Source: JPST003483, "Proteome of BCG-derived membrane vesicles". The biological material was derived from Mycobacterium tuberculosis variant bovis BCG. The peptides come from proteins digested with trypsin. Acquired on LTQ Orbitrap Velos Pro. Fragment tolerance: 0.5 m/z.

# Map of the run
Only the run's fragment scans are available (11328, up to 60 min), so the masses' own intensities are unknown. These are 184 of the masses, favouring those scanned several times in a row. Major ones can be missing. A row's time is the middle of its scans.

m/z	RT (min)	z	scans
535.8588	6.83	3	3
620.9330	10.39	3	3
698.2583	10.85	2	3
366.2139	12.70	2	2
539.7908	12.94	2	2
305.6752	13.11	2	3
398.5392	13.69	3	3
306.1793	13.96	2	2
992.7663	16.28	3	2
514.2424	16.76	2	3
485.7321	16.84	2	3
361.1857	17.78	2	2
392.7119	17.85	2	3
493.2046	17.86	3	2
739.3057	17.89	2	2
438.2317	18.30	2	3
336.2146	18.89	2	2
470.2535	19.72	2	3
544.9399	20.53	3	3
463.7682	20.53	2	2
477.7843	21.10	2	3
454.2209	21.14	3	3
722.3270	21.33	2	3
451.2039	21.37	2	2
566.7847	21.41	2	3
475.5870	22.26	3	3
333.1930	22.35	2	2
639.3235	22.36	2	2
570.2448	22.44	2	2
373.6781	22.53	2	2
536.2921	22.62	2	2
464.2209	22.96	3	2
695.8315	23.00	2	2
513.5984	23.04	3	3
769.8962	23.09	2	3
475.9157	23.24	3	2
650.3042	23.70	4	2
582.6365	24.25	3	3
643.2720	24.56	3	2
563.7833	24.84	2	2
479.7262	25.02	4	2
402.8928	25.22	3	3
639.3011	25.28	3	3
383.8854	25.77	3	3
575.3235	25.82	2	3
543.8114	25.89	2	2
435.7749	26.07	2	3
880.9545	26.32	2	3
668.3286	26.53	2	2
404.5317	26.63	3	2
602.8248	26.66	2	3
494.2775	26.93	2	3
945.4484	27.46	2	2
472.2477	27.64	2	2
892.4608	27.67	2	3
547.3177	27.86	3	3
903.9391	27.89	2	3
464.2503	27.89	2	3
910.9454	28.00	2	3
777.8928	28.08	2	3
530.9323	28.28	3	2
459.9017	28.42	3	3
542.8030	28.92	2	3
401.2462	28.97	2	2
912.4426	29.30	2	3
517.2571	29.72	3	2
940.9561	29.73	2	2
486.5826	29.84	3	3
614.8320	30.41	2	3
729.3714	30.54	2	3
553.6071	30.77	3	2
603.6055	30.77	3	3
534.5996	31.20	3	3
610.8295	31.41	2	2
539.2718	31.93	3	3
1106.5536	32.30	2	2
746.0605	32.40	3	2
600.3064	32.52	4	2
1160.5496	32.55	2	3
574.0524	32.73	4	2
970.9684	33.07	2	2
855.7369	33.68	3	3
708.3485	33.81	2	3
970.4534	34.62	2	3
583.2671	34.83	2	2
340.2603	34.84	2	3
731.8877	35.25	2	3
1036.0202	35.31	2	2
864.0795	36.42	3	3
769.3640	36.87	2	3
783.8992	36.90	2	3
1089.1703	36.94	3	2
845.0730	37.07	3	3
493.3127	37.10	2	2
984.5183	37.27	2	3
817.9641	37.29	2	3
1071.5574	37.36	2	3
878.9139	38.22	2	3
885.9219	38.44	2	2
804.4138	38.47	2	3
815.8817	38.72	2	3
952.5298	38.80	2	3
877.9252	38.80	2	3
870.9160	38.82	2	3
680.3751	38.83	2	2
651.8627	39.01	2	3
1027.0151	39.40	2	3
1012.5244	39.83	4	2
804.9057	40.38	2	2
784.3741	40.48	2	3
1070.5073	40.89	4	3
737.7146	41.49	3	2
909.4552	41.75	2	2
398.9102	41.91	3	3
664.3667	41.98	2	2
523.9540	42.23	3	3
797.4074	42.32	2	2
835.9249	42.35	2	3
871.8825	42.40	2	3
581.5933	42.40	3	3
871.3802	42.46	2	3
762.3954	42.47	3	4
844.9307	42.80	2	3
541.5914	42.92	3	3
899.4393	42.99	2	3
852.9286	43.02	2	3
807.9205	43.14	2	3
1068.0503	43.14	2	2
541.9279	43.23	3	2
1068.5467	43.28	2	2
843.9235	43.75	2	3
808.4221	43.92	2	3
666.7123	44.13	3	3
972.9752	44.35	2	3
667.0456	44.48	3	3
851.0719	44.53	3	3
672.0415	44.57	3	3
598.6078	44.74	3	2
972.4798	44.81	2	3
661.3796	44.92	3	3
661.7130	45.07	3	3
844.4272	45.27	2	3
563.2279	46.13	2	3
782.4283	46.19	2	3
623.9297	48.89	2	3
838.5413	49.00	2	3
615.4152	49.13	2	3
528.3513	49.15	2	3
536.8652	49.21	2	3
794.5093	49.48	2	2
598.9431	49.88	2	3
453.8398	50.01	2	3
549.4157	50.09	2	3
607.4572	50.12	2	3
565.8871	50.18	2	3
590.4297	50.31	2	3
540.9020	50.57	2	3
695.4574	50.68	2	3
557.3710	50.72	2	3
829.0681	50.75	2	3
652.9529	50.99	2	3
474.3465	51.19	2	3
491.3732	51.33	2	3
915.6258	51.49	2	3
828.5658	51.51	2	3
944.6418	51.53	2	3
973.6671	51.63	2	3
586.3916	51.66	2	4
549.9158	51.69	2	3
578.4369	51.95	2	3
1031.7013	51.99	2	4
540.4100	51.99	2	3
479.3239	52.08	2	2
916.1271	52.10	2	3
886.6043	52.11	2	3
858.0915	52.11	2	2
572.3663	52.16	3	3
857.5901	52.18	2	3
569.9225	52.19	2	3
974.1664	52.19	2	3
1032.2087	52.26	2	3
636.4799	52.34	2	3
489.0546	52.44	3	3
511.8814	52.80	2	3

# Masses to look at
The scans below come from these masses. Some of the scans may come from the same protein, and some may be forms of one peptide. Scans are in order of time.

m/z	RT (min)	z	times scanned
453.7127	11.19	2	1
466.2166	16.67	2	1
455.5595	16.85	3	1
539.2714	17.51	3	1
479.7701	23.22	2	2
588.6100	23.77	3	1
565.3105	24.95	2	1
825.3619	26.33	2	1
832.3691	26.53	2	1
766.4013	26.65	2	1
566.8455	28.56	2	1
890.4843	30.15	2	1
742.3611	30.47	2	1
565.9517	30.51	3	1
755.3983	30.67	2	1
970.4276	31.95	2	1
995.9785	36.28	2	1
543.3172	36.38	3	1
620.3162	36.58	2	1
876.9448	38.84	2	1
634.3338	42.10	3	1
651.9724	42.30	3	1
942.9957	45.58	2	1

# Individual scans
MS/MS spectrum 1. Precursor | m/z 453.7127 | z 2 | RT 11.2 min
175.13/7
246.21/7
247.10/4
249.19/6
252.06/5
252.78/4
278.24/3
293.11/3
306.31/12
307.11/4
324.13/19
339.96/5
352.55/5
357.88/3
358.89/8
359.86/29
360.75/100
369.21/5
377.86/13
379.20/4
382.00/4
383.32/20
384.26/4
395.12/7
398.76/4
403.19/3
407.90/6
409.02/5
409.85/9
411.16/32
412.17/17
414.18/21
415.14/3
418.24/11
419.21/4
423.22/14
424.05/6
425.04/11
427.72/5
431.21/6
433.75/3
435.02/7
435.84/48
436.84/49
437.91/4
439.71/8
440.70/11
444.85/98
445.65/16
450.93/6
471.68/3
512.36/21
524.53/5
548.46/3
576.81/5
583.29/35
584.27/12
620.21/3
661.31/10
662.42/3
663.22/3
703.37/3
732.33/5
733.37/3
Peptide: ADHAEHAR - very high
From: tRNA (adenine(58)-N(1))-methyltransferase TrmI (trmI, P9WFZ1)
Annotation:
  360.75 y6(2+)
  444.85 precursor-18(2+)
  583.29 y5
  512.36 y4
  383.32 y3
  324.13 b3
  584.27 y5 isotope
  418.24 y7(2+)
  661.31 b6
  246.21 y2
  395.12 b4
  175.13 y1
  732.33 b7
  384.26 y3 isotope
  703.37 y6-17
  662.42 b6 isotope

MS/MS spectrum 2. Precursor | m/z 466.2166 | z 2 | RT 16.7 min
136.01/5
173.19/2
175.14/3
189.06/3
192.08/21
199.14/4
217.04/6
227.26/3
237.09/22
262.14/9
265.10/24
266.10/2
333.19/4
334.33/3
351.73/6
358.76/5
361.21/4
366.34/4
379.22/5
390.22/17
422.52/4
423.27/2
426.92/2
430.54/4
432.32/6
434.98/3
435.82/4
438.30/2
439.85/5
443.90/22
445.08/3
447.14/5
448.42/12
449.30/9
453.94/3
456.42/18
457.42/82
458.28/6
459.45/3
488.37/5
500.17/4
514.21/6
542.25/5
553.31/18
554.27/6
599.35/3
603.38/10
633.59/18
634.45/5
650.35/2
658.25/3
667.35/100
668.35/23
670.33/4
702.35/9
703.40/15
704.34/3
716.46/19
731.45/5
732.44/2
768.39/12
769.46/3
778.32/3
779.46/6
Peptide: YTNYQSR - very high
From: F420H(2)-dependent quinone reductase Rv1261c (Rv1261c, P9WP13)
Annotation:
  667.35 y5
  457.42 precursor-18(2+)
  265.10 b2
  668.35 y5 isotope
  237.09 a2
  553.31 y4
  390.22 y3
  768.39 y6
  262.14 y2
  554.27 y4 isotope
  514.21 a4
  542.25 b4
  379.22 b3
  670.33 b5
  361.21 b3-18
  769.46 y6 isotope
  175.14 y1
  650.35 y5-17

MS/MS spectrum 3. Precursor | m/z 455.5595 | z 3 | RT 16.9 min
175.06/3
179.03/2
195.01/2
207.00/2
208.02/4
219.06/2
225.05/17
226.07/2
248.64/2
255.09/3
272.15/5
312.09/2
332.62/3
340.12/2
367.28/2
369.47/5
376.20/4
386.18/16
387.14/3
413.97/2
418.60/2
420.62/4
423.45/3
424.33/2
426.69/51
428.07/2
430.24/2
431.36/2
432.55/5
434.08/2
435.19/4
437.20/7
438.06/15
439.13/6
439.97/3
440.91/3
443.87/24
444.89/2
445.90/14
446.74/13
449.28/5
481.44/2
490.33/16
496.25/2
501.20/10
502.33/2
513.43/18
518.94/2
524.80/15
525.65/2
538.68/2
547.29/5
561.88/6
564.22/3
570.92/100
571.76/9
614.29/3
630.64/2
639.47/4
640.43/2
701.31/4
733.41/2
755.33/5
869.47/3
Peptide: SHDRPASLDNPR - very high
From: Succinate dehydrogenase hydrophobic membrane anchor subunit (sdhD, A0A2I7WC87)
Annotation:
  570.92 y10(2+)
  426.69 y11(3+)
  513.43 y9(2+)
  225.05 b2
  386.18 y3
  490.33 b9(2+)
  501.20 y4
  272.15 y2
  547.29 b10(2+)
  376.20 b7(2+)
  435.19 y8(2+)
  639.47 y11(2+)
  701.31 y6
  255.09 y2-17
  614.29 y5
  332.62 b6(2+)
  387.14 y3 isotope
  869.47 y8
  175.06 y1
  340.12 b3
  496.25 b4
  502.33 y4 isotope

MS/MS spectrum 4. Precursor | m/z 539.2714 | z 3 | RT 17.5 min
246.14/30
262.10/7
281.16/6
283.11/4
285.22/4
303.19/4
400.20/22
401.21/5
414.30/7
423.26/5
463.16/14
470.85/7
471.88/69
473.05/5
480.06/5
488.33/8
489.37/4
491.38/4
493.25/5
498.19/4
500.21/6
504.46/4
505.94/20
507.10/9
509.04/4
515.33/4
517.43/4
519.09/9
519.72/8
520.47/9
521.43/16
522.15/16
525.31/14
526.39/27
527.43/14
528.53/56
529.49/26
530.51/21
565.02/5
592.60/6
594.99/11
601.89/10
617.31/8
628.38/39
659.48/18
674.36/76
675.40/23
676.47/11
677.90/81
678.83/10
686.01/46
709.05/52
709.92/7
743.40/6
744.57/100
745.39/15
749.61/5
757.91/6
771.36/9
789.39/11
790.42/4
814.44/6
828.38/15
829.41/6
Peptide: KAVEDQRDGELEAR - very high
From: DNA-directed RNA polymerase subunit beta' (rpoC, P9WGY7)
Annotation:
  744.57 y13(2+)
  674.36 y6
  471.88 b8(2+)
  709.05 y12(2+)
  686.01 b12(2+)
  246.14 y2
  675.40 y6 isotope
  659.48 y11(2+)
  525.31 b5-18
  594.99 y10(2+)
  789.39 y7
  617.31 y5
  488.33 y4
  414.30 b7(2+)
  281.16 b3-18
  500.21 b9(2+)
  565.02 b10(2+)
  790.42 y7 isotope

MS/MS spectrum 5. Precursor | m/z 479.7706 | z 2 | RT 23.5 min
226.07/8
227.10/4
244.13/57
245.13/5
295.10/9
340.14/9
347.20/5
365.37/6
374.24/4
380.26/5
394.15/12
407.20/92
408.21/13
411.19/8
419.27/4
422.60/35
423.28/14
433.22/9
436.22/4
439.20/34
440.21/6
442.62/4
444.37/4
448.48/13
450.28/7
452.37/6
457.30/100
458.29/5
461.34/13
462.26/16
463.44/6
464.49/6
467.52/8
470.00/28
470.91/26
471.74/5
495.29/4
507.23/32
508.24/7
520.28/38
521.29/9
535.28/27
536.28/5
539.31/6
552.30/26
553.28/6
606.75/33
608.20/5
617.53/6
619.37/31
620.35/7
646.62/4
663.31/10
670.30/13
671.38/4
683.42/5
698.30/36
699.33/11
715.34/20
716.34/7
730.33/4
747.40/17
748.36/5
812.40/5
Peptide: (+57.02)-GPQVIYPK - moderate
From: tRNA (adenine(58)-N(1))-methyltransferase TrmI (trmI, P9WFZ1), if the peptide is right
Annotation:
  407.20 y3
  244.13 y2
  520.28 y4
  698.30 b6-17
  422.60 y7(2+)
  439.20 b4
  619.37 y5
  535.28 b5-17
  552.30 b5
  715.34 b6
  747.40 y6
  408.21 y3 isotope
  699.33 b6-17 isotope
  521.29 y4 isotope
  340.14 b3
  411.19 a4
  716.34 b6 isotope
  620.35 y5 isotope
  440.21 b4 isotope
  553.28 b5 isotope
  748.36 y6 isotope
  536.28 b5-17 isotope
  812.40 b7
  374.24 y6(2+)

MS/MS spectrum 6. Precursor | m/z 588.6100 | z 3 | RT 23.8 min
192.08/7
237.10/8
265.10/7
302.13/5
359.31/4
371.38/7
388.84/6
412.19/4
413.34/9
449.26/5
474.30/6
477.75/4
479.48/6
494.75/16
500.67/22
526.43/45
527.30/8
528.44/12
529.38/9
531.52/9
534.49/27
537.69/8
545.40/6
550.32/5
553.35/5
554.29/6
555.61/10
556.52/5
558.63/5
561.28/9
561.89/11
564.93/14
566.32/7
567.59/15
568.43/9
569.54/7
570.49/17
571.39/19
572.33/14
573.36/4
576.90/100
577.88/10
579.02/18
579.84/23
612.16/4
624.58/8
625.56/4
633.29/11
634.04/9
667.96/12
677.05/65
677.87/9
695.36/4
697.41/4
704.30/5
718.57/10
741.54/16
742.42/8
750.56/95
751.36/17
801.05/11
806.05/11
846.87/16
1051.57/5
Peptide: YTM(+15.99)SLTPGAEFHTHR - very high
From: tRNA (adenine(58)-N(1))-methyltransferase TrmI (trmI, P9WFZ1)
Annotation:
  576.90 y10(2+)
  750.56 y13(2+)
  677.05 y12(2+)
  526.43 y9(2+)
  534.49 b10(2+) or y14(3+)
  500.67 y13(3+)
  741.54 y13-18(2+)
  801.05 y14(2+)
  633.29 y11(2+)
  413.34 y3
  237.10 a2
  265.10 b2
  1051.57 y9
  449.26 y7(2+)
  550.32 y4
  412.19 b3
  612.16 b5
  477.75 y8(2+)
  695.36 b6-18
  697.41 y5

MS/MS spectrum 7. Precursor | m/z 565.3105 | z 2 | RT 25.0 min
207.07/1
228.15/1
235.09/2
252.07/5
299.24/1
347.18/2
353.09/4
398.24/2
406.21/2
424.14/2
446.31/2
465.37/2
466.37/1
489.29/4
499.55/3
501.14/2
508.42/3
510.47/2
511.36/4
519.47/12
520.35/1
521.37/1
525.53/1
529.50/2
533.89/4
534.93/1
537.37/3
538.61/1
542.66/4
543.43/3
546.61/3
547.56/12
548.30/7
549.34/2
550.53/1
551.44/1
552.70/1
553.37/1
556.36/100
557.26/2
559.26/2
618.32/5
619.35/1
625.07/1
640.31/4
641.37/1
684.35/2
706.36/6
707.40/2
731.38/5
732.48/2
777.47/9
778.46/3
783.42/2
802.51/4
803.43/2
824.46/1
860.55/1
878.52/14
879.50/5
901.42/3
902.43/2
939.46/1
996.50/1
Peptide: (+57.02)-GHTAFLVATR - moderate; GH(+57.02)TAFLVATR - very low
The peaks do not settle the modification site.
From: tRNA (adenine(58)-N(1))-methyltransferase TrmI (trmI, P9WFZ1)
Annotation under the best match:
  556.36 precursor-18(2+)
  878.52 y8
  777.47 y7
  706.36 y6
  879.50 y8 isotope
  252.07 b2
  353.09 b3
  508.42 y9(2+)
  778.46 y7 isotope
  446.31 y4
  559.26 y5
  347.18 y3
  684.35 b6
  424.14 b4
  707.40 y6 isotope

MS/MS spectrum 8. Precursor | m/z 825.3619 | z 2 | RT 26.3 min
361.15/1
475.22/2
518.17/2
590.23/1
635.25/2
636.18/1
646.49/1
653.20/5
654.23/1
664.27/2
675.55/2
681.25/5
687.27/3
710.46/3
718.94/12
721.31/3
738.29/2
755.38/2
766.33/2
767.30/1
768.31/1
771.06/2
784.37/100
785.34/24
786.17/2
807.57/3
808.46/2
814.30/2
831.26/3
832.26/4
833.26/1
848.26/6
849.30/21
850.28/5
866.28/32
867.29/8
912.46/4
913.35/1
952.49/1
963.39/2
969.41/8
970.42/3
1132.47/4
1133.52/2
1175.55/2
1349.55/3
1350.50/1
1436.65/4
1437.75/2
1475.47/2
Peptide: NVSGC(+57.02)YGQPPDNWR - very high
From: tRNA (adenine(58)-N(1))-methyltransferase TrmI (trmI, P9WFZ1)
Annotation:
  784.37 y6
  866.28 b8
  785.34 y6 isotope
  849.30 b8-17
  718.94 y12(2+)
  867.29 b8 isotope
  969.41 y8
  848.26 b8-18
  681.25 b6
  850.28 b8-17 isotope
  653.20 a6
  1436.65 y12
  1132.47 y9
  912.46 y7
  687.27 y5
  1349.55 y11
  970.42 y8 isotope
  721.31 b7-17
  475.22 y3
  1437.75 y12 isotope
  1133.52 y9 isotope
  664.27 b6-17
  518.17 b5
  963.39 b9
  738.29 b7
  361.15 y2
  1350.50 y11 isotope
  913.35 y7 isotope
  590.23 y4

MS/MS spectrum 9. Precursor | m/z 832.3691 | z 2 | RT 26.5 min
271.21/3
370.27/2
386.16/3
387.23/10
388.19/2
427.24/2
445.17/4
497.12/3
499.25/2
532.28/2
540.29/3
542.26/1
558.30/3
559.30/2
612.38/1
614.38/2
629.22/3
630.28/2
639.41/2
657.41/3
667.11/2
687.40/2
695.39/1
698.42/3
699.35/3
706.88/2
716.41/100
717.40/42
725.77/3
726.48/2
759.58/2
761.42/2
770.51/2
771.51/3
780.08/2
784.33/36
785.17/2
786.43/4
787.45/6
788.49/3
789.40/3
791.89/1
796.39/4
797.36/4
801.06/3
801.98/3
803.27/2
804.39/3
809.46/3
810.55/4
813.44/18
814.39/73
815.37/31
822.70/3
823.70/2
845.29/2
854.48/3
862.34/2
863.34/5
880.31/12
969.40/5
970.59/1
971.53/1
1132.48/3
Peptide: NVSGC(+71.04)YGQPPDNWR - low
From: tRNA (adenine(58)-N(1))-methyltransferase TrmI (trmI, P9WFZ1), if the peptide is right
Annotation:
  784.33 y6
  880.31 b8
  863.34 b8-17
  969.40 y8
  1132.48 y9
  725.77 y12(2+)
  785.17 y6 isotope
  970.59 y8 isotope

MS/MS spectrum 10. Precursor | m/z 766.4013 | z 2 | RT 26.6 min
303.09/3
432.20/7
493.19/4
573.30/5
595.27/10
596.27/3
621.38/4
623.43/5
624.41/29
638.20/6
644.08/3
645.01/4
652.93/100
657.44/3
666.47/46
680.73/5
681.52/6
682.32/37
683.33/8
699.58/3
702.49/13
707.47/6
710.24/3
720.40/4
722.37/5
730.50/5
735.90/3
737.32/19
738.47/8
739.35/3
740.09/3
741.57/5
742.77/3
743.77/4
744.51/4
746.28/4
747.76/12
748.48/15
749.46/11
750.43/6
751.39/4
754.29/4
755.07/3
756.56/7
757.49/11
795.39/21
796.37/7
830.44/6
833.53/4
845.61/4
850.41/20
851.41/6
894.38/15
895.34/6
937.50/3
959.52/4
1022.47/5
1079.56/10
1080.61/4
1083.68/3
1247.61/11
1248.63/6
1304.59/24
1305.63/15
Peptide: (+57.02)-AVGPAGQVISYEQR - moderate
From: tRNA (adenine(58)-N(1))-methyltransferase TrmI (trmI, P9WFZ1), if the peptide is right
Annotation:
  652.93 y12(2+)
  682.32 y5
  624.41 y11(2+)
  1304.59 y12
  795.39 y6
  850.41 b9
  737.32 b8
  894.38 y7
  1305.63 y12 isotope
  702.49 y13(2+)
  1247.61 y11
  757.49 precursor-18(2+)
  1079.56 y9
  595.27 y4
  683.33 y5 isotope
  738.47 b8 isotope
  796.37 y6 isotope
  432.20 y3
  1248.63 y11 isotope
  895.34 y7 isotope
  638.20 b7
  851.41 b9 isotope
  1022.47 y8
  720.40 b8-17
  1080.61 y9 isotope
  621.38 b7-17
  596.27 y4 isotope
  937.50 b10
  303.09 y2

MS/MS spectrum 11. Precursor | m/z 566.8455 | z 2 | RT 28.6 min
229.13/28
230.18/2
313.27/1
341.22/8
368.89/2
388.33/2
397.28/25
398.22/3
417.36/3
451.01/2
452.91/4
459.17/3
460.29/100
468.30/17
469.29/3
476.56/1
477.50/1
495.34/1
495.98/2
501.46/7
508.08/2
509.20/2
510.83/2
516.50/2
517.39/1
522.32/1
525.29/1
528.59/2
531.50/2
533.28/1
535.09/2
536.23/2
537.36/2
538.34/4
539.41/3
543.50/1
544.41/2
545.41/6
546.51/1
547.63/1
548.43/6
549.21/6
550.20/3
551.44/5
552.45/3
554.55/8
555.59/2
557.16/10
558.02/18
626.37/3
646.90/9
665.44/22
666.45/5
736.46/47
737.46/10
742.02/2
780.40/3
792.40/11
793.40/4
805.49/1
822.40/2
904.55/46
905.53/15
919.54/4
Peptide: RLAPGAVAPAPL - very high
From: tRNA (adenine(58)-N(1))-methyltransferase TrmI (trmI, P9WFZ1)
Annotation:
  736.46 b8
  904.55 b10
  229.13 y2
  397.28 y4
  665.44 b7
  558.02 precursor-18(2+)
  468.30 y5
  905.53 b10 isotope
  792.40 y9
  737.46 b8 isotope
  341.22 b3
  548.43 b6-18
  666.45 b7 isotope
  793.40 y9 isotope
  538.34 a6
  398.22 y4 isotope
  469.29 y5 isotope

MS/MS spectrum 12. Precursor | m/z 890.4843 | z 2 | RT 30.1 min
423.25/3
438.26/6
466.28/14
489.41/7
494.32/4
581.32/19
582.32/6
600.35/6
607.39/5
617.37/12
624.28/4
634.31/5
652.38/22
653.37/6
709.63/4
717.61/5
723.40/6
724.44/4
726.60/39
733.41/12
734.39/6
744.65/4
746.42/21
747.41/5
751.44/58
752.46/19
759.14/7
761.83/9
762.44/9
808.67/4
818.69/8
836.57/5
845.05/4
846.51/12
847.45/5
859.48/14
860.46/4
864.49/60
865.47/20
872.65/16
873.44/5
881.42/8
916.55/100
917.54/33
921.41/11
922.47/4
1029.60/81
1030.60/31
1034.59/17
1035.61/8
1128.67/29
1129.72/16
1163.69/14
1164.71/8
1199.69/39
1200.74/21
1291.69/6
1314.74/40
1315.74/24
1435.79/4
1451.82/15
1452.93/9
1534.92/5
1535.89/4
Peptide: GSIAHDAVIGLEQGSVVK - very high
From: tRNA (adenine(58)-N(1))-methyltransferase TrmI (trmI, P9WFZ1)
Annotation:
  916.55 y9
  1029.60 y10
  864.49 b9
  751.44 b8
  1314.74 y13
  1199.69 y12
  726.60 y14(2+)
  917.54 y9 isotope
  1030.60 y10 isotope
  1128.67 y11
  1315.74 y13 isotope
  652.38 b7
  1200.74 y12 isotope
  746.42 y7
  865.47 b9 isotope
  752.46 b8 isotope
  581.32 b6
  1034.59 b11
  1129.72 y11 isotope
  1451.82 y14
  859.48 y8
  466.28 b5
  1163.69 b12
  733.41 b8-18
  846.51 b9-18
  617.37 y6
  921.41 b10
  761.83 y15(2+)
  1452.93 y14 isotope
  818.69 y16(2+)
  881.42 precursor-18(2+)
  1035.61 b11 isotope
  1164.71 b12 isotope
  489.41 y5
  723.40 a8
  653.37 b7 isotope
  1291.69 b13
  438.26 a5
  582.32 b6 isotope
  1534.92 b16
  847.45 b9-18 isotope
  747.41 y7 isotope
  836.57 a9
  634.31 b7-18
  624.28 a7
  860.46 y8 isotope
  1535.89 b16 isotope
  922.47 b10 isotope
  1435.79 b15

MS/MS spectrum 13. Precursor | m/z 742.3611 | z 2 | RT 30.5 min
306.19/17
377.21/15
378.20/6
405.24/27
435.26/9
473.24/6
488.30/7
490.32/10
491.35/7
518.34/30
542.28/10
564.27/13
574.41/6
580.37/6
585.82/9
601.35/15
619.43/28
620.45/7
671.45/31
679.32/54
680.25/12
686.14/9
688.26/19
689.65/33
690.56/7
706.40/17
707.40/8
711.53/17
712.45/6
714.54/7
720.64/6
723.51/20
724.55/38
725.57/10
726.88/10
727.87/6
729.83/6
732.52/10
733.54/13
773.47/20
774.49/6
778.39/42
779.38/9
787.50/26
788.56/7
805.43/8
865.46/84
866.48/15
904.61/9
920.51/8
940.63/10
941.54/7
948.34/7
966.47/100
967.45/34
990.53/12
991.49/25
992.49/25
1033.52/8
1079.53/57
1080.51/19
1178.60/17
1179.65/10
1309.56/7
Peptide: AAYVITSVDEEMR - very high
From: DNA-directed RNA polymerase subunit beta' (rpoC, P9WGY7)
Annotation:
  966.47 y8
  865.46 y7
  1079.53 y9
  679.32 y5
  778.39 y6
  967.45 y8 isotope
  671.45 y11(2+)
  518.34 b5
  619.43 b6
  405.24 b4
  787.50 b8-18
  1080.51 y9 isotope
  306.19 b3 or y2
  1178.60 y10 or b11
  706.40 b7
  601.35 b6-18
  377.21 a4
  866.48 y7 isotope
  733.54 precursor-18(2+)
  564.27 y4
  680.25 y5 isotope
  490.32 a5
  779.38 y6 isotope
  435.26 y3
  805.43 b8
  920.51 b9
  707.40 b7 isotope
  788.56 b8-18 isotope
  620.45 b6 isotope
  1309.56 b12
  948.34 y8-18

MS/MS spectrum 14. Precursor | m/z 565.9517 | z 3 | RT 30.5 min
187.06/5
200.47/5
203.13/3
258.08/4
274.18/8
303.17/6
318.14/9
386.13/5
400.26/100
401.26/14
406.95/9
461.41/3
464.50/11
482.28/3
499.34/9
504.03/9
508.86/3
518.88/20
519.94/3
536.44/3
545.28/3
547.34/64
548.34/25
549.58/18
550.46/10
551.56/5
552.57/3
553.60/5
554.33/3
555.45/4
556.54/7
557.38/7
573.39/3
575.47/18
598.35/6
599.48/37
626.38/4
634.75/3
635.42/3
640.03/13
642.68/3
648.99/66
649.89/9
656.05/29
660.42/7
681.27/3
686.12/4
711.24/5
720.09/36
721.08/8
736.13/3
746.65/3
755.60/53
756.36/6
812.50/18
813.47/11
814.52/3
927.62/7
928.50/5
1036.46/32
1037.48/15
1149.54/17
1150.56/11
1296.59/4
Peptide: DAAQIVHEGDIFPGAR - very high
From: tRNA (adenine(58)-N(1))-methyltransferase TrmI (trmI, P9WFZ1)
Annotation:
  400.26 y4
  648.99 b12(2+)
  547.34 y5
  755.60 y14(2+)
  599.48 y11(2+)
  720.09 y13(2+)
  1036.46 b10
  656.05 y12(2+)
  548.34 y5 isotope
  518.88 b10(2+)
  575.47 b11(2+)
  1149.54 b11
  1037.48 b10 isotope
  401.26 y4 isotope
  640.03 b12-18(2+)
  1150.56 b11 isotope
  499.34 b5
  504.03 y14(3+)
  274.18 y5(2+)
  660.42 y6
  303.17 y3
  598.35 b6
  386.13 b4
  187.06 b2
  258.08 b3
  1296.59 b12
  482.28 b5-17
  461.41 b9(2+)

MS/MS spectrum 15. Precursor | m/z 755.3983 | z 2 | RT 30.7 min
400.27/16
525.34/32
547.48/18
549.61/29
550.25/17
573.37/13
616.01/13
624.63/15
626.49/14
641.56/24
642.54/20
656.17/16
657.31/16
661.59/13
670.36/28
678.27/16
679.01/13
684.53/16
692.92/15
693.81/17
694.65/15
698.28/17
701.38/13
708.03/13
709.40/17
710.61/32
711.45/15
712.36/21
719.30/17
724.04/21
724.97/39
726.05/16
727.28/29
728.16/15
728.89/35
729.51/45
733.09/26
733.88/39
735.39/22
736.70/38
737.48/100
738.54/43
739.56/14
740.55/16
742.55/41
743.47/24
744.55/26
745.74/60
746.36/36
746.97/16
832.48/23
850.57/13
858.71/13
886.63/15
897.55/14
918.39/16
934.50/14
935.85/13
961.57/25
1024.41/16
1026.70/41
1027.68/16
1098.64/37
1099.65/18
Against scan 14, the neutral mass is about 186.05 Da lighter. Recurring here: that scan's y4, y5 and y12(2+). Moved by the same mass: that scan's b10 to 850.57 (b8 here).
Peptide: AQIVHEGDIFPGAR - very high
From: tRNA (adenine(58)-N(1))-methyltransferase TrmI (trmI, P9WFZ1)
Annotation:
  1098.64 y10
  746.36 precursor-18(2+)
  961.57 y9
  832.48 y8 or b8-18
  735.39 b7
  547.48 y5
  1099.65 y10 isotope
  400.27 y4
  656.17 y12(2+)
  850.57 b8

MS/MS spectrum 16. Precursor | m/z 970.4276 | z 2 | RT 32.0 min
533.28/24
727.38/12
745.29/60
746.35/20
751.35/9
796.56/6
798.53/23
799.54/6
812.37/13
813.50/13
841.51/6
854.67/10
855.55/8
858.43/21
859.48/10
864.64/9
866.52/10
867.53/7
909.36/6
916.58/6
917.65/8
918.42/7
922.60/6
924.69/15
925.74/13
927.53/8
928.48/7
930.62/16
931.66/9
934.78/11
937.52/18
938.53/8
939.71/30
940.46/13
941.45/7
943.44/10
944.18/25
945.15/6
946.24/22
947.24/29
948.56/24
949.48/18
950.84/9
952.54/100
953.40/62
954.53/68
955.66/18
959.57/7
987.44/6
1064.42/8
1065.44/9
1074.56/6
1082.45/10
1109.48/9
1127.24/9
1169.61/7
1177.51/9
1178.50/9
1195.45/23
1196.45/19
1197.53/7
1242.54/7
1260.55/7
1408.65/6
Peptide: no confident match

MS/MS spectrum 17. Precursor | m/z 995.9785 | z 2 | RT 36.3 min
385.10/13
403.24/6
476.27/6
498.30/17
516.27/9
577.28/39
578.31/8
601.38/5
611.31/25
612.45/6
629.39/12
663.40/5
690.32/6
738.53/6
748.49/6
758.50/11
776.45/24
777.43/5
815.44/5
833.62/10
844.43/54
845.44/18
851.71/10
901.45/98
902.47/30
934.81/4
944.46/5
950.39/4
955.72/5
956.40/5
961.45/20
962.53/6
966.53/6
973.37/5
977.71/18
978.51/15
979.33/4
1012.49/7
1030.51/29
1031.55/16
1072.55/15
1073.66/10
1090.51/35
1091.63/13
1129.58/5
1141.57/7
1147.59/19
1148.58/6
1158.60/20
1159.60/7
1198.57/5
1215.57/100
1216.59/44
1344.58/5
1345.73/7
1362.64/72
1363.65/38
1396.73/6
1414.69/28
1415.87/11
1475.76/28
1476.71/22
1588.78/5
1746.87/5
Peptide: EC(+57.02)LLLFGQEGPGITDDAR - very high
From: RNA methyltransferase (trmH, A0A0U0R0E0)
Annotation:
  1215.57 y12
  901.45 y9
  1362.64 y13
  844.43 y8
  1216.59 y12 isotope
  577.28 y5
  1363.65 y13 isotope
  1090.51 b9
  902.47 y9 isotope
  1030.51 y10
  1475.76 y14
  1414.69 b13
  611.31 b5-18
  776.45 b6
  1476.71 y14 isotope
  1158.60 y11
  961.45 b8
  1147.59 b10
  845.44 y8 isotope
  498.30 b4-18
  1031.55 y10 isotope
  1072.55 b9-18
  385.10 b3-18
  1091.63 b9 isotope
  629.39 b5
  758.50 b6-18
  1415.87 b13 isotope
  851.71 y16(2+)
  833.62 b7
  1073.66 b9-18 isotope
  516.27 b4
  578.31 y5 isotope
  1159.60 y11 isotope
  1012.49 y10-18
  1345.73 y13-17
  1141.57 y11-17
  476.27 y4
  748.49 a6
  1396.73 b13-18
  690.32 y6
  962.53 b8 isotope
  403.24 b3
  1148.58 b10 isotope
  612.45 b5-18 isotope
  738.53 y14(2+)
  815.44 b7-18
  1198.57 y12-17
  777.43 b6 isotope
  1588.78 y15
  944.46 b8-17
  601.38 a5
  1129.58 b10-18
  1344.58 y13-18

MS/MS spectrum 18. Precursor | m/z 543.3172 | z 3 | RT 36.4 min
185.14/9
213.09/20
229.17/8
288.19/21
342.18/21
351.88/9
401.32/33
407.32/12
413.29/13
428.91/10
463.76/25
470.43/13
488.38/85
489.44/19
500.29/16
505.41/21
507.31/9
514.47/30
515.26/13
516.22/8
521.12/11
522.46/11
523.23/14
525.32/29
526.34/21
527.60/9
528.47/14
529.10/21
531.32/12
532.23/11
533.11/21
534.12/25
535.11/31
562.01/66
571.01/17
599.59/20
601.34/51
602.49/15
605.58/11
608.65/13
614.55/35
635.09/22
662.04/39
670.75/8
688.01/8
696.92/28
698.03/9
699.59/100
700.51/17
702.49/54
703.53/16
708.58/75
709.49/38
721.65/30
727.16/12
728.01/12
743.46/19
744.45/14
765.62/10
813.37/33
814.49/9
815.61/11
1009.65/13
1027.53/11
Peptide: VLEAGAGSGALTLSLLR - very high
From: tRNA (adenine(58)-N(1))-methyltransferase TrmI (trmI, P9WFZ1)
Annotation:
  488.38 y4
  708.58 y15(2+)
  562.01 b13-18(2+)
  702.49 y6
  601.34 y5
  662.04 b15-18(2+)
  614.55 b14(2+)
  813.37 b10
  401.32 y3
  514.47 b12(2+)
  288.19 y2
  342.18 b3
  505.41 b12-18(2+)
  213.09 b2
  489.44 y4 isotope
  571.01 b13(2+) or y12-18(2+)
  703.53 y6 isotope
  602.49 y5 isotope
  523.23 b6-18
  413.29 b4
  608.65 y13(2+)
  407.32 b10(2+)
  1027.53 b12
  815.61 y7
  814.49 b10 isotope
  351.88 y6(2+)
  185.14 a2

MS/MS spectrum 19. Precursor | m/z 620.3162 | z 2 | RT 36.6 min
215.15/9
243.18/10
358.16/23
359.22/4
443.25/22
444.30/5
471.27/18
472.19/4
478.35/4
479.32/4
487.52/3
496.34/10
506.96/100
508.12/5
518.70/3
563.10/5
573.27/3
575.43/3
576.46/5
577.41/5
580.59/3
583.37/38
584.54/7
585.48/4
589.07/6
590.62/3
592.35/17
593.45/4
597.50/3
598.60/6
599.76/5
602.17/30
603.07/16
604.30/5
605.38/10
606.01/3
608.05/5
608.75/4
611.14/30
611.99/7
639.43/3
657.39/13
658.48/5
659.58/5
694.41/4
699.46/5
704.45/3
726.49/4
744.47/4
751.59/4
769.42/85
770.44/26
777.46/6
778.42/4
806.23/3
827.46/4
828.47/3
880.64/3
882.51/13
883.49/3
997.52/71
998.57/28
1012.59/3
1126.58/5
Peptide: LEDIWSTFTK - very high
From: DNA-directed RNA polymerase subunit beta' (rpoC, P9WGY7)
Annotation:
  769.42 y6
  997.52 y8
  583.37 y5
  611.14 precursor-18(2+)
  998.57 y8 isotope
  770.44 y6 isotope
  358.16 b3
  443.25 a4
  471.27 b4
  657.39 b5
  882.51 y7
  243.18 b2
  496.34 y4
  215.15 a2
  584.54 y5 isotope
  1126.58 y9
  658.48 b5 isotope
  478.35 y4-18
  827.46 b7-18
  744.47 b6
  359.22 b3 isotope
  472.19 b4 isotope
  639.43 b5-18
  883.49 y7 isotope

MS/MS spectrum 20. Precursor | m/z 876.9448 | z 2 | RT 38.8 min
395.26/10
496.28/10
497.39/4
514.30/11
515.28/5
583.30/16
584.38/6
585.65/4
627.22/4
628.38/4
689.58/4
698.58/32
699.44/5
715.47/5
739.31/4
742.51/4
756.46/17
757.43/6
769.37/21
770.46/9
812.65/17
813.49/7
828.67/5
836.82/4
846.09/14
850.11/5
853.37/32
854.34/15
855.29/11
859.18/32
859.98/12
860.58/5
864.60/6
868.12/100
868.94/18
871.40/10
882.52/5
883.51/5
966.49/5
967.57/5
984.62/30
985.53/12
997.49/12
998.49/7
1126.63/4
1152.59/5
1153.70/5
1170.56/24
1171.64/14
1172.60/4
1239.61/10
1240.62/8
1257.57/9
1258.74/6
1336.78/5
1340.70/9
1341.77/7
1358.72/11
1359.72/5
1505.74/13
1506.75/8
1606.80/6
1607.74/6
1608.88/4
Compared with scan 19, the neutral mass is about 513.26 Da heavier. Recurring here: that scan's y5, y6, y7, y8 and y9. Shifted by that mass: scan 19's b2 to 756.46 (b6 here), b3 to 871.40 (b7 here), b4 to 984.62 (b8 here), b5 to 1170.56 (b9 here), b6 to 1257.57 (b10 here).
Peptide: ELDRLEDIWSTFTK - very high
From: DNA-directed RNA polymerase subunit beta' (rpoC, P9WGY7)
Annotation:
  868.12 precursor-18(2+)
  853.37 b7-18
  698.58 y11(2+)
  984.62 b8
  1170.56 b9
  769.37 y6
  756.46 b6
  812.65 y13(2+)
  583.30 y5
  1171.64 b9 isotope
  1505.74 b12
  985.53 b8 isotope
  997.49 y8
  514.30 b4
  1358.72 b11
  496.28 y4 or b4-18
  395.26 y3
  871.40 b7
  1239.61 y10
  1257.57 b10
  770.46 y6 isotope
  1340.70 b11-18
  1506.75 b12 isotope
  998.49 y8 isotope
  1258.74 b10 isotope
  864.60 y7-18
  584.38 y5 isotope
  757.43 b6 isotope
  1359.72 b11 isotope
  1153.70 b9-17
  967.57 b8-17
  1152.59 b9-18
  966.49 b8-18
  515.28 b4 isotope
  882.52 y7
  1126.63 y9
  627.22 b5
  739.31 b6-17

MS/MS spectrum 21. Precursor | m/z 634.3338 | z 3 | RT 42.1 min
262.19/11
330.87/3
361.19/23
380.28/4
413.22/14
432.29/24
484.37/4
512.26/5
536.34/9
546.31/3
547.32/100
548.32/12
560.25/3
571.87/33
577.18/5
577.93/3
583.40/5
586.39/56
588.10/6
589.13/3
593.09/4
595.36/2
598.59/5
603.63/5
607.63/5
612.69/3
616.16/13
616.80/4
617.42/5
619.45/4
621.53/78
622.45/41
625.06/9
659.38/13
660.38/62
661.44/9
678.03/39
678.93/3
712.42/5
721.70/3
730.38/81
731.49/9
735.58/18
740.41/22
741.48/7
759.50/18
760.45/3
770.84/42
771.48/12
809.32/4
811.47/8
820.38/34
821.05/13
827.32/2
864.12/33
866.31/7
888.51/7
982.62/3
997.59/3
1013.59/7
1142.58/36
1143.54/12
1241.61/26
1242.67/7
Peptide: AVLDM(+15.99)LAPWEVLDAVSR - very high
From: tRNA (adenine(58)-N(1))-methyltransferase TrmI (trmI, P9WFZ1)
Annotation:
  547.32 y5
  730.38 b7
  621.53 b11(2+)
  660.38 y6
  586.39 y10(2+)
  770.84 b14(2+)
  678.03 b12(2+)
  1142.58 b10
  820.38 b15(2+)
  571.87 b10(2+)
  864.12 b16(2+)
  1241.61 b11
  432.29 y4
  361.19 y3
  759.50 y7
  735.58 b13(2+)
  659.38 b6
  548.32 y5 isotope
  1143.54 b10 isotope
  262.19 y2
  731.49 b7 isotope
  661.44 y6 isotope
  811.47 b15-18(2+)
  888.51 y8
  1013.59 b9
  712.42 b7-18
  380.28 y7(2+)
  760.45 y7 isotope
  546.31 b5
  827.32 b8

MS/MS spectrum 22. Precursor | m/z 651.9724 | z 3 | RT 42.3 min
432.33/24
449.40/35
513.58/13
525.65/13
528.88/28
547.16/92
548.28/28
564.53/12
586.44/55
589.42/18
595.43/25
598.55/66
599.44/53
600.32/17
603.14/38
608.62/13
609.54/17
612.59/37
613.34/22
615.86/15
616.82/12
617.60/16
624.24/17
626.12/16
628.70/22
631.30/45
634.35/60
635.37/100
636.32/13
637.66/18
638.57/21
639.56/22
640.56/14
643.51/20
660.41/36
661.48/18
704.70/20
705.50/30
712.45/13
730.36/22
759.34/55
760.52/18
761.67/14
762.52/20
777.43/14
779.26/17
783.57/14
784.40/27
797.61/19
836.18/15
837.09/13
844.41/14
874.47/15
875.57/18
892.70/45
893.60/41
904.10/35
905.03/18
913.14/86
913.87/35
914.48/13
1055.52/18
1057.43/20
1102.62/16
Relative to scan 21, the neutral mass is about 52.92 Da heavier. Shared peaks include scan 21's b7, y4, y5, y6 and y7. Shifted by that mass, divided by the ion's charge: that scan's b10(2+) to 598.55, b14(2+) to 797.61, y10(2+) to 612.59.
Peptide: AVLDM(+15.99)LAPWEVLDAVSR with an iron(III) ion in place of three protons (+52.911 Da) (unlocalised) - high
From: tRNA (adenine(58)-N(1))-methyltransferase TrmI (trmI, P9WFZ1)
Annotation:
  547.16 y5
  598.55 b10(2+)
  759.34 y7
  892.70 y15(2+)
  612.59 y10(2+)
  660.41 y6
  548.28 y5 isotope
  432.33 y4
  730.36 b7
  704.70 y12(2+) or b12(2+)
  797.61 b14(2+)
  760.52 y7 isotope
  661.48 y6 isotope
  836.18 y14(2+)
  712.45 b7-18
  564.53 y9(2+)

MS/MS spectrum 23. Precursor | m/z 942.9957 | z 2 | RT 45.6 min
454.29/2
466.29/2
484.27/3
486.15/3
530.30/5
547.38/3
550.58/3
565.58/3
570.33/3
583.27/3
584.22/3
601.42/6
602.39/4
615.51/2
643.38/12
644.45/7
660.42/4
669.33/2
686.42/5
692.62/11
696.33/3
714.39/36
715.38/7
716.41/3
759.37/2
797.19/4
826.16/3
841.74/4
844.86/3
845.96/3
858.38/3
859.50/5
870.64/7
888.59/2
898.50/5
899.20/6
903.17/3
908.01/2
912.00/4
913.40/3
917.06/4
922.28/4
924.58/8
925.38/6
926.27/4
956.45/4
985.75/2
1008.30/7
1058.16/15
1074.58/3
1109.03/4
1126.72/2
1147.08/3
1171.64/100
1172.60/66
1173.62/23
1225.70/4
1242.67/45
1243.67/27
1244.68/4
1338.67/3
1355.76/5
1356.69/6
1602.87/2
Relative to scan 21, the neutral mass is about 16.00 Da lighter. The peaks in common include that scan's y5, y6, y7 and y8. Moved by the same mass: that scan's b6 to 643.38, b7 to 714.39, b10 to 1126.72, b11 to 1225.70.
Peptide: AVLDMLAPWEVLDAVSR - very high
From: tRNA (adenine(58)-N(1))-methyltransferase TrmI (trmI, P9WFZ1)
Annotation:
  1171.64 y10
  1172.60 y10 isotope
  1242.67 y11
  714.39 b7
  1243.67 y11 isotope
  643.38 b6
  715.38 b7 isotope
  686.42 a7
  1355.76 y12
  660.42 y6
  1225.70 b11
  547.38 y5
  1074.58 y9
  696.33 b7-18
  888.59 y8
  759.37 y7
  1126.72 b10

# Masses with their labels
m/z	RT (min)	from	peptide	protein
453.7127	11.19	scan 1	ADHAEHAR	trmI
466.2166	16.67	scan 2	YTNYQSR	Rv1261c
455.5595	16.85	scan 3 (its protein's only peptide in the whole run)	SHDRPASLDNPR	sdhD (rests on one peptide)
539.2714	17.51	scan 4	KAVEDQRDGELEAR	rpoC
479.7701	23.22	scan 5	(+57.02)-GPQVIYPK (uncertain)	trmI, if the peptide is right
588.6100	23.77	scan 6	YTM(+15.99)SLTPGAEFHTHR	trmI
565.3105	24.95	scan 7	(+57.02)-GHTAFLVATR (site uncertain)	trmI
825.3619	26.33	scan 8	NVSGC(+57.02)YGQPPDNWR	trmI
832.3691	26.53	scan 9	NVSGC(+71.04)YGQPPDNWR (only a guess)	trmI, if the peptide is right
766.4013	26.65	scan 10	(+57.02)-AVGPAGQVISYEQR (uncertain)	trmI, if the peptide is right
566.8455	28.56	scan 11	RLAPGAVAPAPL	trmI
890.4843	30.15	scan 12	GSIAHDAVIGLEQGSVVK	trmI
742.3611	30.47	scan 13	AAYVITSVDEEMR	rpoC
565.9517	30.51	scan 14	DAAQIVHEGDIFPGAR	trmI
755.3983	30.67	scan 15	AQIVHEGDIFPGAR	trmI
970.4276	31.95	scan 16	no label	-
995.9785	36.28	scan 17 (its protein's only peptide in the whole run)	EC(+57.02)LLLFGQEGPGITDDAR	trmH (rests on one peptide)
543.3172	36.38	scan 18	VLEAGAGSGALTLSLLR	trmI
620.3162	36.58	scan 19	LEDIWSTFTK	rpoC
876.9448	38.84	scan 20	ELDRLEDIWSTFTK	rpoC
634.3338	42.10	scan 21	AVLDM(+15.99)LAPWEVLDAVSR	trmI
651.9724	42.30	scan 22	AVLDM(+15.99)LAPWEVLDAVSR with an iron(III) ion in place of three protons (+52.911 Da); the site is not settled	trmI
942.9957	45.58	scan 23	AVLDMLAPWEVLDAVSR	trmI

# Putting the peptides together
- Scans 1, 6, 7, 8, 11, 12, 14, 15, 18, 21, 22 and 23: 10 peptides of tRNA (adenine(58)-N(1))-methyltransferase TrmI (trmI, P9WFZ1). These scans cover residues 23-55, 87-119, 134-141, 143-156, 175-191 and 250-271 of its 280 residues. Scans 5, 9 and 10 may belong here too.
- Scans 4, 13, 19 and 20: 4 peptides of DNA-directed RNA polymerase subunit beta' (rpoC, P9WGY7). These scans cover residues 132-144, 160-173 and 215-228 of its 1316 residues.